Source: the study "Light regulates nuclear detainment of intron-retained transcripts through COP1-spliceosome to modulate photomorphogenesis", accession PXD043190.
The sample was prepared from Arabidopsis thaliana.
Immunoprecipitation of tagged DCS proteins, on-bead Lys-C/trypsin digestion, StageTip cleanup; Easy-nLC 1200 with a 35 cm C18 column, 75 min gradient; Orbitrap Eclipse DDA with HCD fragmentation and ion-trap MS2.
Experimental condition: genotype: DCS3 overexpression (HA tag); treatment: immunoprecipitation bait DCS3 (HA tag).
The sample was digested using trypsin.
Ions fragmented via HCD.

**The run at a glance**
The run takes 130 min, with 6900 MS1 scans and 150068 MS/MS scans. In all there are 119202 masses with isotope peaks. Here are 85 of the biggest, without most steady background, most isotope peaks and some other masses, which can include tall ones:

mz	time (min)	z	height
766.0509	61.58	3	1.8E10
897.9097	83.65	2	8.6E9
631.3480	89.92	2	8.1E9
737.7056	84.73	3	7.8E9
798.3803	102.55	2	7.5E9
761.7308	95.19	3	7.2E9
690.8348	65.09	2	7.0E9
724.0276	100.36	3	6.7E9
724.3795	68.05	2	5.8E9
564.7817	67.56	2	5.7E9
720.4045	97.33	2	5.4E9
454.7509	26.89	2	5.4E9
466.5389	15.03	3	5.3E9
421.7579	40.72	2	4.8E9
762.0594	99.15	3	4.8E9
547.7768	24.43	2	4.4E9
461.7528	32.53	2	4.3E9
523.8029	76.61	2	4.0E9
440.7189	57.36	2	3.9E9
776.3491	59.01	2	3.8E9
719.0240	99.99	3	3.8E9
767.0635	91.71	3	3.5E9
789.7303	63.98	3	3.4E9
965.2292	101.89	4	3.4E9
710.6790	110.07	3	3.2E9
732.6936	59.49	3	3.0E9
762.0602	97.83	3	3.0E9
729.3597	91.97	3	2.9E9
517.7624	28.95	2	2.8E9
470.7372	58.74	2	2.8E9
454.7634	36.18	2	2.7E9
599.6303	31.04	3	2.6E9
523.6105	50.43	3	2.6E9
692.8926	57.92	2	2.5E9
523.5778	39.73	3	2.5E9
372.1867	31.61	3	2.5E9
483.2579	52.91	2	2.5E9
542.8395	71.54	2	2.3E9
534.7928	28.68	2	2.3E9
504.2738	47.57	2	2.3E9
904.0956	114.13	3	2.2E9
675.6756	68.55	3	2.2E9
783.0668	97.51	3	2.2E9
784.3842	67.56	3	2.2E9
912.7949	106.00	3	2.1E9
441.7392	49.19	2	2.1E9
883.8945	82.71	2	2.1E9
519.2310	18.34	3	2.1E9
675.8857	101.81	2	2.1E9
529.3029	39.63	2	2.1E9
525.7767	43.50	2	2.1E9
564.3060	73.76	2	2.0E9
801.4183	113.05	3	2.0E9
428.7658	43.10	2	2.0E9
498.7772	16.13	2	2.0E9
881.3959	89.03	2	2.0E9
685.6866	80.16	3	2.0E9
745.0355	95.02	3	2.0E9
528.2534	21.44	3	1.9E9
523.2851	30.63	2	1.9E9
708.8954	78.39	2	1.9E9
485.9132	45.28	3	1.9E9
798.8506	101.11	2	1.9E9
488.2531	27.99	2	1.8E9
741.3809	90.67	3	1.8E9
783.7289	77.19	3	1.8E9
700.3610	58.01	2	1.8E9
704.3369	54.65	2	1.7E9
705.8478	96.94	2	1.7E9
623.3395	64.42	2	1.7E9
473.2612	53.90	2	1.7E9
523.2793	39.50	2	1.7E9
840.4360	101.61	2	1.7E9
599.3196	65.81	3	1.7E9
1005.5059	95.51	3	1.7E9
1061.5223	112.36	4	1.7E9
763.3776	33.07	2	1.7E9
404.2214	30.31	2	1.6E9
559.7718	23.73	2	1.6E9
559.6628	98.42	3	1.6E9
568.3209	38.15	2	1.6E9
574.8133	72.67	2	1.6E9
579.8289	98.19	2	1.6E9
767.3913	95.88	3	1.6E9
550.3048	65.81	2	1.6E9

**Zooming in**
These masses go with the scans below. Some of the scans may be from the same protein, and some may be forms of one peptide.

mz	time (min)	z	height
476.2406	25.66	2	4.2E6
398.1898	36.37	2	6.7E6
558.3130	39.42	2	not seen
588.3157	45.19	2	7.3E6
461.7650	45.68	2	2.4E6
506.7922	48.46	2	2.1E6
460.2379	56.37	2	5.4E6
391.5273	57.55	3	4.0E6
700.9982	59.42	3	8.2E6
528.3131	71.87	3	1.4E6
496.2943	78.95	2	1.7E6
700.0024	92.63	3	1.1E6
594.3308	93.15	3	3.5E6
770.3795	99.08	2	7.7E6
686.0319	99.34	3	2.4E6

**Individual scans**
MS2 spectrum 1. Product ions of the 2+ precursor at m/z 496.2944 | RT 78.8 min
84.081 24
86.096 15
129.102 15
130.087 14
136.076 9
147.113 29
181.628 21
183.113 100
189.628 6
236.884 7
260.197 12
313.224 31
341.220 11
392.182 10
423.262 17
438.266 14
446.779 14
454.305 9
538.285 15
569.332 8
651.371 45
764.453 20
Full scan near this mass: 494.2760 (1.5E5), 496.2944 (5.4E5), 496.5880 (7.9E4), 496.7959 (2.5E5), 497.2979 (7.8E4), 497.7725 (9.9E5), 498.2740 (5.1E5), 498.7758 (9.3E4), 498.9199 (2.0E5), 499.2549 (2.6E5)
Top candidate: VQLLDYIK
How sure: highly likely, 95%
Protein: Reverse transcriptase (V9H026)
Peak assignments: K-NH3 immonium at 84.081, L/I immonium at 86.096, y1-H2O at 129.102, y1-NH3 at 130.087, Y immonium at 136.076, y1 at 147.113, y2 at 260.197, a3 at 313.224, b3 at 341.220, LDY internal at 392.182, y3 at 423.262, b4 at 454.305, y4 at 538.285, b5 at 569.332, y5 at 651.371, y6 at 764.453

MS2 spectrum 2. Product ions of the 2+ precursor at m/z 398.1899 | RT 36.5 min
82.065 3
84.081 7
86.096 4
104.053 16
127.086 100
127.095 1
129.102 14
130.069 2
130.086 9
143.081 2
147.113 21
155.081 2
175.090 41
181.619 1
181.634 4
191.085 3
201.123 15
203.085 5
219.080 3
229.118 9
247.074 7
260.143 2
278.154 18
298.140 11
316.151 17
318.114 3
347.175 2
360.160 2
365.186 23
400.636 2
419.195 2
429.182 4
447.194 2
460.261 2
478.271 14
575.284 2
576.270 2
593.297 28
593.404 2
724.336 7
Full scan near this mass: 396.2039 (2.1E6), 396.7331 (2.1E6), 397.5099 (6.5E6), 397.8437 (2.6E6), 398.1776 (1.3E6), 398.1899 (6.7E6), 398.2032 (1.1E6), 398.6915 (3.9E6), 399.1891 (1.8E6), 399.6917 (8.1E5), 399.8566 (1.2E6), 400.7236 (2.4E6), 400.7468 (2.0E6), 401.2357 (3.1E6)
Top candidate: AMDLSMK
How sure: almost certain, 99%
Protein: Cytochrome b-c1 complex subunit 7-1, mitochondrial (QCR7-1, Q9SUU5) (or a close relative)
Peak assignments: K-NH3 immonium at 84.081, L/I immonium at 86.096, M immonium at 104.053, y1-H2O at 129.102, y1-NH3 at 130.086, y1 at 147.113, a2 at 175.090, SM-CO internal at 191.085, LS internal at 201.123, b2 at 203.085, SM internal at 219.080, DL internal at 229.118, MD internal at 247.074, y2-H2O at 260.143, y2 at 278.154, DLS-H2O internal at 298.140, DLS internal at 316.151, b3 at 318.114, y3-H2O at 347.175, MDL internal at 360.160, y3 at 365.186, MDLS internal at 447.194, y4-H2O at 460.261, y4 at 478.271, y5-H2O at 575.284, y5-NH3 at 576.270, y5 at 593.297, y6 at 724.336

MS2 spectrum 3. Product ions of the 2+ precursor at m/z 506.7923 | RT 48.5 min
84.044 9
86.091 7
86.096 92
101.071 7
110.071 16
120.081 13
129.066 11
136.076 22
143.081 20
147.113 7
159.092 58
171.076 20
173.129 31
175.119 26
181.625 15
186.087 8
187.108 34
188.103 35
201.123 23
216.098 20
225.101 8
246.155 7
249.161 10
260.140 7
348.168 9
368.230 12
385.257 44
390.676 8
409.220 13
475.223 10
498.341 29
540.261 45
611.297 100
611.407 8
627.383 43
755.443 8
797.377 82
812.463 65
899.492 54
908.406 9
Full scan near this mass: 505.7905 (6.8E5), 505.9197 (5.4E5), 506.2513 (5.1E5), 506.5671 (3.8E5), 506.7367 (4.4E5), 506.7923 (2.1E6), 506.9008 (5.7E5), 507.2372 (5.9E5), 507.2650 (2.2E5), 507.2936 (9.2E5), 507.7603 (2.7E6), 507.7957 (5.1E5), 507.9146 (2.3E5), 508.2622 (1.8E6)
Top candidate: LSGQELPIR
How sure: almost certain, 99%
Protein: ATP-citrate synthase alpha chain protein 2 (ACLA-2, O22718)
Peak assignments: E-H2O immonium at 84.044, L/I immonium at 86.096, Q immonium at 101.071, a2 at 173.129, y1 at 175.119, GQ internal at 186.087, b2 at 201.123, y3-NH3 at 368.230, y3 at 385.257, y4 at 498.341, y5 at 627.383, y6 at 755.443, y7 at 812.463, y8 at 899.492

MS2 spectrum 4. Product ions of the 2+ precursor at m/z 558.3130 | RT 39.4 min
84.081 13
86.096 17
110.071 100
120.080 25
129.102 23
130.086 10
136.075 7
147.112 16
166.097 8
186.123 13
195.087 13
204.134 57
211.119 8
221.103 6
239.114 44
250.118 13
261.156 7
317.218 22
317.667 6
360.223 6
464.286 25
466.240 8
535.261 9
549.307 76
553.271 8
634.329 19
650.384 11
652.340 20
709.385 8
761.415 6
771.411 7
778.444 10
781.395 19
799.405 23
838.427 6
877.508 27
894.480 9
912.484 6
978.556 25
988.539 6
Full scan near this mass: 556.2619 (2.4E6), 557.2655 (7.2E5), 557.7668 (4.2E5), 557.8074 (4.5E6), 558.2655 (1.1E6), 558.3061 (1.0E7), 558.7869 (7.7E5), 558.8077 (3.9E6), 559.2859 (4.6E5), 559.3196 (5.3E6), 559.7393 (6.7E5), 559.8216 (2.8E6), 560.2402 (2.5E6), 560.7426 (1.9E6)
Top candidate: HTVQSVFLGK
How sure: almost certain, 99%
Protein: Protein LURP-one-related 15 (At5g01750, Q9LZX1)
Peak assignments: K-NH3 immonium at 84.081, L/I immonium at 86.096, H immonium at 110.071, F immonium at 120.080, y1-H2O at 129.102, y1-NH3 at 130.086, y1 at 147.112, y2-H2O at 186.123, y2 at 204.134, a2 at 211.119, b2-H2O at 221.103, b2 at 239.114, y3 at 317.218, b6-H2O++ at 317.667, y4 at 464.286, b4 at 466.240, b5-H2O at 535.261, precursor-H2O++ at 549.307, b5 at 553.271, b6-H2O at 634.329, y6 at 650.384, b6 at 652.340, y7-NH3 at 761.415, a7 at 771.411, y7 at 778.444, b7-H2O at 781.395, b7 at 799.405, y8 at 877.508, b8-H2O at 894.480, b8 at 912.484, y9 at 978.556

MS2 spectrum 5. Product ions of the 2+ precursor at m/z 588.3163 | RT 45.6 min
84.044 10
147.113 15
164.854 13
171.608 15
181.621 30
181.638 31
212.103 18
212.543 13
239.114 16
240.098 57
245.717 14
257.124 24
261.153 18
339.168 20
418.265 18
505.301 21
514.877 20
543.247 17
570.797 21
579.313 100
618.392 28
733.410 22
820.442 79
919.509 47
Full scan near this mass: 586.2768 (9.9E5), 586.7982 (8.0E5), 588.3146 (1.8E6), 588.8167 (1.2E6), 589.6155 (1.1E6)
Top candidate: QQVSDLSASLK
How sure: almost certain, 99%
Protein: COP1-interactive protein 1 (CIP1, F4JZY1)
Peak assignments: Q-NH3 immonium at 84.044, y1 at 147.113, b2-H2O at 239.114, b2-NH3 at 240.098, b2 at 257.124, b3-NH3 at 339.168, y4 at 418.265, y5 at 505.301, precursor-H2O++ at 579.313, y7 at 733.410, y8 at 820.442, y9 at 919.509

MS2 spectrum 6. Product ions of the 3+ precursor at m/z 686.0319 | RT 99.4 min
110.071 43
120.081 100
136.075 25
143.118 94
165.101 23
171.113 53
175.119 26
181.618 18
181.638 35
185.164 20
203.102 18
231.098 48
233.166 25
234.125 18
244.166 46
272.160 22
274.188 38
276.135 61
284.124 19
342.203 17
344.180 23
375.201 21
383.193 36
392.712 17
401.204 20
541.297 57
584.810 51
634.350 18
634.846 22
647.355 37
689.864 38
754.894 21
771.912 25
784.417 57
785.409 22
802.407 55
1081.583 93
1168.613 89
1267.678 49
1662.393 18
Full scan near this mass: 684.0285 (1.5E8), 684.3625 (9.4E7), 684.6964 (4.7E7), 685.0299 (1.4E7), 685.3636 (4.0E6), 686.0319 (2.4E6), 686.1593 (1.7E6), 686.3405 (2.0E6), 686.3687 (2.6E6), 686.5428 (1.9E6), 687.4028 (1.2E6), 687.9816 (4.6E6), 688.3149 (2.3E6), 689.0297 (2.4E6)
Top candidate: VATEIFQVSPSLHMIEVR
How sure: almost certain, 99%
Protein: non-specific serine/threonine protein kinase (AT9943_LOCUS19735, A0A7G2FA97)
Peak assignments: H immonium at 110.071, F immonium at 120.081, a2 at 143.118, b2 at 171.113, y1 at 175.119, TE-CO internal at 203.102, TE internal at 231.098, a3 at 244.166, b3 at 272.160, y2 at 274.188, FQ internal at 276.135, IEV internal at 342.203, TEI internal at 344.180, FQV internal at 375.201, b4-H2O at 383.193, y6++ at 392.712, b4 at 401.204, y9++ at 541.297, y10++ at 584.810, y11++ at 634.350, y11++ isotope at 634.846, y5 at 647.355, y12-NH3++ at 689.864, y13++ at 771.912, y6 at 784.417, y9 at 1081.583, y10 at 1168.613, y11 at 1267.678

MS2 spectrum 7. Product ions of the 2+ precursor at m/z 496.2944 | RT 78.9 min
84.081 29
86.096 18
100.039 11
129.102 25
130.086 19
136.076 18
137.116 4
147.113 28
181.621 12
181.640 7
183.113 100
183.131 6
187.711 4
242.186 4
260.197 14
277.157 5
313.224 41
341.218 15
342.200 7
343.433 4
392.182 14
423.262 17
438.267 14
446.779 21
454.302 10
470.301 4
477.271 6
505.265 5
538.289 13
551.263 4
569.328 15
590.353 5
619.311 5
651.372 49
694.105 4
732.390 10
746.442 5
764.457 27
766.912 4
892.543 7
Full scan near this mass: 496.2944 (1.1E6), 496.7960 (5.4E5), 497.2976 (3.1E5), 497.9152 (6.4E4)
The same precursor as scan 1 and at about the same time. The peaks in common include that scan's b4, b5, y1, y2, y3, y4, y5 and y6.
Top candidate: VQLLDYIK
How sure: almost certain, 99%
Protein: Reverse transcriptase (V9H026)
Peak assignments: K-NH3 immonium at 84.081, L/I immonium at 86.096, y1-H2O at 129.102, y1-NH3 at 130.086, Y immonium at 136.076, y1 at 147.113, y2-H2O at 242.186, y2 at 260.197, YI internal at 277.157, a3 at 313.224, b3 at 341.218, LLD internal at 342.200, LDY internal at 392.182, y3 at 423.262, b4 at 454.302, LLDY internal at 505.265, y4 at 538.289, b5 at 569.328, y5 at 651.372, b6 at 732.390, y6-H2O at 746.442, y6 at 764.457

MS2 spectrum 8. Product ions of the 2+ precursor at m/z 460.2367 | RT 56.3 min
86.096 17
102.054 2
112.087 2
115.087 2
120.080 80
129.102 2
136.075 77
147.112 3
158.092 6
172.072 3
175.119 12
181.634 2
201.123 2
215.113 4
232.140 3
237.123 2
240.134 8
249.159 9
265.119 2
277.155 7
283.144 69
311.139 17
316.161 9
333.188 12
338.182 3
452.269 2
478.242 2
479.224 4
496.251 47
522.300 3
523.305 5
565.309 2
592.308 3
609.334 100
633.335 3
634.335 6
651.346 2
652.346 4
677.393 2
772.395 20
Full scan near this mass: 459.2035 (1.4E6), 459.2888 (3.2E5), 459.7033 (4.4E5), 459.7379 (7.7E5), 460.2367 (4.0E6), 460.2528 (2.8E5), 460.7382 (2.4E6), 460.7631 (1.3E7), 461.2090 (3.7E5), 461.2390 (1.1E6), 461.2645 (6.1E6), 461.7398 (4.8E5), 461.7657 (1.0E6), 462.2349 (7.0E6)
Top candidate: FYLYTGR
How sure: almost certain, 99%
Protein: Tryptophan--tRNA ligase, cytoplasmic (At3g04600, Q9SR15)
Peak assignments: L/I immonium at 86.096, R-NH3 immonium at 112.087, F immonium at 120.080, Y immonium at 136.075, y1-NH3 at 158.092, y1 at 175.119, y2-NH3 at 215.113, y2 at 232.140, YT-CO internal at 237.123, YL-CO internal at 249.159, YT internal at 265.119, YL internal at 277.155, a2 at 283.144, b2 at 311.139, y3-NH3 at 316.161, y3 at 333.188, y4-H2O at 478.242, y4-NH3 at 479.224, y4 at 496.251, y5-NH3 at 592.308, y5 at 609.334, y6 at 772.395

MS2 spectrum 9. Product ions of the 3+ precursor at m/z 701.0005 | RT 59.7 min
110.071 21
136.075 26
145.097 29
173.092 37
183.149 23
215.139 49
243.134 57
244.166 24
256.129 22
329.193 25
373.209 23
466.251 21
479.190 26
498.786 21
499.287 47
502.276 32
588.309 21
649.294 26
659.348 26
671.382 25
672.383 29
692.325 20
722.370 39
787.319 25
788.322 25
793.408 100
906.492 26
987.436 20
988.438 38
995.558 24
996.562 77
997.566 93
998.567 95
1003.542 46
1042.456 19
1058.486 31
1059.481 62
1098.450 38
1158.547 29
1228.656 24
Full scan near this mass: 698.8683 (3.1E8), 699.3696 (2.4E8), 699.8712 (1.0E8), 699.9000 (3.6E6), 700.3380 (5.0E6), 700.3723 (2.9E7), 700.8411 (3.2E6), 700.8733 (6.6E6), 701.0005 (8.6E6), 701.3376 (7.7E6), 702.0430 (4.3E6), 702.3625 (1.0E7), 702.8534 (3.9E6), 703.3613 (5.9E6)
Top candidate: unassigned

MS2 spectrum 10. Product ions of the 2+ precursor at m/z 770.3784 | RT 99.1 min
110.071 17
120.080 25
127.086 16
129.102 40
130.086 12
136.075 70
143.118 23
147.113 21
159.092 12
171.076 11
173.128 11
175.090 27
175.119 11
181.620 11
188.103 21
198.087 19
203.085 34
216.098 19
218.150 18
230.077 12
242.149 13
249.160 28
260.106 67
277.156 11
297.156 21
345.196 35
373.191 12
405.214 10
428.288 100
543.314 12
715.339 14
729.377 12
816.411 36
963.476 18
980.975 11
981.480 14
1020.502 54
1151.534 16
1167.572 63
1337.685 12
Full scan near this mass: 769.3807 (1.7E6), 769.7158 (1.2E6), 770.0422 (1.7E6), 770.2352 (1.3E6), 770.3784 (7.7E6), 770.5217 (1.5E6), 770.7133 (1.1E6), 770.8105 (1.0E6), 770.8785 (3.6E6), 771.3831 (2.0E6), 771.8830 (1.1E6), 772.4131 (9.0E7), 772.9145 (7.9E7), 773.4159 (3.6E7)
Top candidate: AMGIFGFSGEDPIAK
How sure: almost certain, 99%
Protein: Tryptophan--tRNA ligase, cytoplasmic (At3g04600, Q9SR15)
Peak assignments: F immonium at 120.080, y1-H2O at 129.102, y1-NH3 at 130.086, y1 at 147.113, a2 at 175.090, b2 at 203.085, y2 at 218.150, b3 at 260.106, a4 at 345.196, b4 at 373.191, y4 at 428.288, y5 at 543.314, y7 at 729.377, y8 at 816.411, y9 at 963.476, y10 at 1020.502, y11 at 1167.572, y13 at 1337.685

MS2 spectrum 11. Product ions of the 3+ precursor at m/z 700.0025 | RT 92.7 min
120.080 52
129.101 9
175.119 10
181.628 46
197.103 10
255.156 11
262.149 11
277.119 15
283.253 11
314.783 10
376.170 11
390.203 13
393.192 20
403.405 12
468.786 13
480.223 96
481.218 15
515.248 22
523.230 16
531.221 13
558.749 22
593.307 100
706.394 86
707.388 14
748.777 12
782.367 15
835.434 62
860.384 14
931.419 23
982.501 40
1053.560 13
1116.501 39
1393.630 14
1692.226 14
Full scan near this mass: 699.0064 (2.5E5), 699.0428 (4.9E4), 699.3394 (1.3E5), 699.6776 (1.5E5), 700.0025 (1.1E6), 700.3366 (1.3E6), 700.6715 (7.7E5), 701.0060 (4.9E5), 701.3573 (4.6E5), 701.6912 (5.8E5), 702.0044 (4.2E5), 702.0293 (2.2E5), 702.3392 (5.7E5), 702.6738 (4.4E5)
Top candidate: KEEQPTSMNAFELISMSR
How sure: almost certain, 99%
Protein: non-specific serine/threonine protein kinase (AT9943_LOCUS19735, A0A7G2FA97)
Peak assignments: F immonium at 120.080, y1 at 175.119, y3++ at 197.103, y2 at 262.149, FE internal at 277.119, y3-NH3 at 376.170, FEL internal at 390.203, y3 at 393.192, y4 at 480.223, b4 at 515.248, b9++ at 523.230, PTSMN internal at 531.221, b10++ at 558.749, y5 at 593.307, y6 at 706.394, b7-H2O at 782.367, y7 at 835.434, b8 at 931.419, y8 at 982.501, b10 at 1116.501

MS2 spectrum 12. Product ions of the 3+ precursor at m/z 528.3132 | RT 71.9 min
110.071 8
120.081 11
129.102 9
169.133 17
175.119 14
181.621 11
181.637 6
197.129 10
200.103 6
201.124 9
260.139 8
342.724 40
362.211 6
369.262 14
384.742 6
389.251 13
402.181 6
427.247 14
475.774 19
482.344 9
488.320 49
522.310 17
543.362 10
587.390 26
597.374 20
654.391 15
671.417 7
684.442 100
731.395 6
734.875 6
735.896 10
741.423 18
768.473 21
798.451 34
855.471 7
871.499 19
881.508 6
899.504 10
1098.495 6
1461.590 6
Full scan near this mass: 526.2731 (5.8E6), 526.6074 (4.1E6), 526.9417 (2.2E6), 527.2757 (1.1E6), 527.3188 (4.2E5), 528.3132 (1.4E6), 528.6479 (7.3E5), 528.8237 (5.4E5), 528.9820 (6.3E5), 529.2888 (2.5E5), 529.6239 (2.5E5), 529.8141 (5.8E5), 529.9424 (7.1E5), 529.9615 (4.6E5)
Top candidate: RVLLDGSGTPVVTLR
How sure: almost certain, 99%
Protein: Protein LURP-one-related 15 (At5g01750, Q9LZX1)
Peak assignments: b2-NH3++ at 120.081, PV-CO internal at 169.133, y1 at 175.119, PV internal at 197.129, VT internal at 201.124, y6++ at 342.724, b7-H2O++ at 362.211, b3 at 369.262, y3 at 389.251, b4 at 482.344, y4 at 488.320, precursor-H2O+++ at 522.310, y5 at 587.390, b5 at 597.374, b6 at 654.391, y6 at 684.442, b7 at 741.423, b8 at 798.451, a9 at 871.499, b9 at 899.504

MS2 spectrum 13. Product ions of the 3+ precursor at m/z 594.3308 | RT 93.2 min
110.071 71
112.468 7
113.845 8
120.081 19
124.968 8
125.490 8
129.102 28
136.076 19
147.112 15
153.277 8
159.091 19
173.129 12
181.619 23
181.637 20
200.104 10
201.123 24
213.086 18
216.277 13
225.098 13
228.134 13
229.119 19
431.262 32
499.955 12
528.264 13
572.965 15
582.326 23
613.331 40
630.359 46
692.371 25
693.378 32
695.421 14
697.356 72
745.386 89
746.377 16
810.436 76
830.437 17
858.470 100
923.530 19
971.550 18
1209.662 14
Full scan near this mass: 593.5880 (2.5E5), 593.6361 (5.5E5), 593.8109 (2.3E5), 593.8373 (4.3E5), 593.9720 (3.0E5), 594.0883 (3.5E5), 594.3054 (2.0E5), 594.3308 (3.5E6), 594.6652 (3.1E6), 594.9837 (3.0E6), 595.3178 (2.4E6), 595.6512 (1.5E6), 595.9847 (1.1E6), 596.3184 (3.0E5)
Top candidate: DLKPENLLLDAQGNLK
How sure: almost certain, 99%
Protein: non-specific serine/threonine protein kinase (AT9943_LOCUS19735, A0A7G2FA97)
Peak assignments: y1-H2O at 129.102, y1 at 147.112, AQ internal at 200.104, a2 at 201.123, NL internal at 228.134, b2 at 229.119, y4 at 431.262, y6-NH3 at 613.331, y6 at 630.359, b6 at 697.356, y7 at 745.386, b7 at 810.436, y8 at 858.470, b8 at 923.530, y9 at 971.550

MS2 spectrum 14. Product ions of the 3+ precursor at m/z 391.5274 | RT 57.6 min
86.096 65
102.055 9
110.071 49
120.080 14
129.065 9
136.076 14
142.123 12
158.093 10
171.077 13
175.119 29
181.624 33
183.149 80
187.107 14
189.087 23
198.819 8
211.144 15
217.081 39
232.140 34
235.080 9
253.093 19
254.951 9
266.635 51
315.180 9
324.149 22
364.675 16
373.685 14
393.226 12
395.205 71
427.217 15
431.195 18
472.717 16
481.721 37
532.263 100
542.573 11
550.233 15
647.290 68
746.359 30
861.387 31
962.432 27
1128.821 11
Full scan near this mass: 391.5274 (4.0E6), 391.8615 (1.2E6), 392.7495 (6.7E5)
Top candidate: PITDVDHYGR
How sure: almost certain, 99%
Protein: non-specific serine/threonine protein kinase (AT9943_LOCUS19735, A0A7G2FA97)
Peak assignments: L/I immonium at 86.096, H immonium at 110.071, Y immonium at 136.076, y1-NH3 at 158.093, y1 at 175.119, a2 at 183.149, TD-CO internal at 189.087, b2 at 211.144, TD internal at 217.081, y2 at 232.140, DH internal at 253.093, y4++ at 266.635, y5++ at 324.149, y6-H2O++ at 364.675, y6++ at 373.685, y3 at 395.205, b4 at 427.217, y7++ at 431.195, y8-H2O++ at 472.717, y8++ at 481.721, y4 at 532.263, y5 at 647.290, y6 at 746.359, y7 at 861.387, y8 at 962.432

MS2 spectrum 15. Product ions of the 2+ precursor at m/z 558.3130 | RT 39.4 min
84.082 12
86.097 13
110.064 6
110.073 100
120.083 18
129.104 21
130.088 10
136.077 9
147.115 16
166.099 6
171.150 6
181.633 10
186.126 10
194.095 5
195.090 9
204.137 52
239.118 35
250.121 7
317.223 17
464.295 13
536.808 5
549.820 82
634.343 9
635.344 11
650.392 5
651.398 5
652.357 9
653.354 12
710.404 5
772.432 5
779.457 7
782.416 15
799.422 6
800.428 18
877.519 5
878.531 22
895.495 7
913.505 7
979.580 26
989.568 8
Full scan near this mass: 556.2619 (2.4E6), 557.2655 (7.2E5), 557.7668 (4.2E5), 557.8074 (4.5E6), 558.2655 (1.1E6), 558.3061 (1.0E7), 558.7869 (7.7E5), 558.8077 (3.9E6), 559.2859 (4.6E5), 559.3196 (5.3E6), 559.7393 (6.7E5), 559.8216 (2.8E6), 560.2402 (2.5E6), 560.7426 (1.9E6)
The same precursor as scan 4 and at about the same time. Recurring here: scan 4's b2, b7, y1, y2, y3, y4, y6 and y8.
Top candidate: HTVQSVFLGK
How sure: almost certain, 99%
Protein: Protein LURP-one-related 15 (At5g01750, Q9LZX1)
Peak assignments: K-NH3 immonium at 84.082, L/I immonium at 86.097, H immonium at 110.073, F immonium at 120.083, y1-H2O at 129.104, y1-NH3 at 130.088, y1 at 147.115, y2-H2O at 186.126, y2 at 204.137, b2 at 239.118, y3 at 317.223, y4 at 464.295, b6-H2O at 634.343, y6 at 650.392, b6 at 652.357, b7 at 799.422, y8 at 877.519

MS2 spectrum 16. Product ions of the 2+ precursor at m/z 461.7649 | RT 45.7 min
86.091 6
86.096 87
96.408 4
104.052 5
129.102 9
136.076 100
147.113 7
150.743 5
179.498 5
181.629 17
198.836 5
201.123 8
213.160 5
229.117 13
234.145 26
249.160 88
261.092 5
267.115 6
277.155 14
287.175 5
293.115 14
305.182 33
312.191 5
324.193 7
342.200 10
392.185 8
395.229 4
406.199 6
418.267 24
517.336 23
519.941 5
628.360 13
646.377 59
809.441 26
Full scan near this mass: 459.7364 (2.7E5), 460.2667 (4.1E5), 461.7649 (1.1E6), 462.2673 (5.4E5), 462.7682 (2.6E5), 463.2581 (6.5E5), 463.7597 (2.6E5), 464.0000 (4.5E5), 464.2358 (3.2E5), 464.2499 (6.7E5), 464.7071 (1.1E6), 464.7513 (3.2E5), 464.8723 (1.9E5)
Top candidate: LYEVLASK
How sure: almost certain, 99%
Protein: non-specific serine/threonine protein kinase (AT9943_LOCUS19735, A0A7G2FA97) (or a close relative)
Peak assignments: L/I immonium at 86.096, y1-H2O at 129.102, Y immonium at 136.076, y1 at 147.113, y4-NH3++ at 201.123, VL internal at 213.160, EV internal at 229.117, y2 at 234.145, a2 at 249.160, b2 at 277.155, y3-H2O at 287.175, YE internal at 293.115, y3 at 305.182, EVL-H2O internal at 324.193, EVL internal at 342.200, YEV internal at 392.185, b3 at 406.199, y4 at 418.267, y5 at 517.336, y6 at 646.377, y7 at 809.441

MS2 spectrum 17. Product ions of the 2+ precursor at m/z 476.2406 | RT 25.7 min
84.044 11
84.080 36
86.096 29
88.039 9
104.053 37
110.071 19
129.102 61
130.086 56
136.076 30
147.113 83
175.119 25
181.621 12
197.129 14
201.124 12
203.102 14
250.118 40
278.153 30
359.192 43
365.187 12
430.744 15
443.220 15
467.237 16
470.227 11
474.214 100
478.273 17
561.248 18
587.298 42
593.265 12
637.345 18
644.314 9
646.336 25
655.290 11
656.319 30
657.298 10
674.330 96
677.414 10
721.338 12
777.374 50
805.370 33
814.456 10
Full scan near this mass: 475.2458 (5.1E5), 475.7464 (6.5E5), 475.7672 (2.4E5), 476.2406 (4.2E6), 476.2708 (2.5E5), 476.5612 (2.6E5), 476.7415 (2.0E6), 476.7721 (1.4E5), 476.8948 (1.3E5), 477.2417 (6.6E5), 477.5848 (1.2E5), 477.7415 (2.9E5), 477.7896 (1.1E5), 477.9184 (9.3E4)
Relative to scan 2, the neutral mass is about 156.10 Da heavier. Shared peaks include scan 2's y1, y2, y3 and y4. Moved by the same mass: scan 2's b2 to 359.192 (b3 here), b3 to 474.214 (b4 here).
Top candidate: RAMDLSMK
How sure: highly likely, 95%
Protein: Cytochrome b-c1 complex subunit 7-1, mitochondrial (QCR7-1, Q9SUU5) (or a close relative)
Peak assignments: K-NH3 immonium at 84.080, L/I immonium at 86.096, D immonium at 88.039, M immonium at 104.053, y1-H2O at 129.102, y1-NH3 at 130.086, y1 at 147.113, LS internal at 201.124, y2 at 278.153, b3 at 359.192, y3 at 365.187, precursor-H2O++ at 467.237, b4 at 474.214, y4 at 478.273, b5 at 587.298, a6 at 646.336, b6-H2O at 656.319, b6-NH3 at 657.298, b6 at 674.330, y7-H2O at 777.374, b7 at 805.370

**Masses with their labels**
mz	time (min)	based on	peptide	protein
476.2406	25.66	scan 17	RAMDLSMK	QCR7-1 (or a close relative)
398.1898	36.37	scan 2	AMDLSMK	QCR7-1 (or a close relative)
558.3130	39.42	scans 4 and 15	HTVQSVFLGK	At5g01750
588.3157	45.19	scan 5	QQVSDLSASLK	CIP1
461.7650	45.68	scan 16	LYEVLASK	non-specific serine/threonine protein kinase (A0A7G2FA97) (or a close relative)
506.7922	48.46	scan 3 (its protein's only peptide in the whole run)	LSGQELPIR	ACLA-2 (rests on one peptide)
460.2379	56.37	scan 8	FYLYTGR	At3g04600
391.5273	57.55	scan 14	PITDVDHYGR	non-specific serine/threonine protein kinase (A0A7G2FA97)
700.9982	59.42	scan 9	unknown	-
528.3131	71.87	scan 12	RVLLDGSGTPVVTLR	At5g01750
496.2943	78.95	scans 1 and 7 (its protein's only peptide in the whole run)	VQLLDYIK	Reverse transcriptase (V9H026) (rests on one peptide)
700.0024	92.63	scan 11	KEEQPTSMNAFELISMSR	non-specific serine/threonine protein kinase (A0A7G2FA97)
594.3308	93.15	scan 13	DLKPENLLLDAQGNLK	non-specific serine/threonine protein kinase (A0A7G2FA97)
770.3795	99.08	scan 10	AMGIFGFSGEDPIAK	At3g04600
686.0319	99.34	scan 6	VATEIFQVSPSLHMIEVR	non-specific serine/threonine protein kinase (A0A7G2FA97)

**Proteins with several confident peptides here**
- Scans 2 and 17: 2 peptides of Cytochrome b-c1 complex subunit 7-1, mitochondrial (QCR7-1, Q9SUU5). These scans cover residues 68-75 of its 122 residues. Each could also come from a close relative.
- Scans 4, 12 and 15: 2 peptides of Protein LURP-one-related 15 (At5g01750, Q9LZX1). These scans cover residues 78-92 and 175-184 of its 217 residues.
- Scans 6, 11, 13, 14 and 16: 5 peptides of non-specific serine/threonine protein kinase (AT9943_LOCUS19735, A0A7G2FA97). These scans cover residues 76-83, 136-151, 304-321, 387-404 and 526-535 of its 654 residues. 1 of the peptides could also come from a close relative.
- Scans 8 and 10: 2 peptides of Tryptophan--tRNA ligase, cytoplasmic (At3g04600, Q9SR15). These scans cover residues 89-95 and 194-208 of its 402 residues.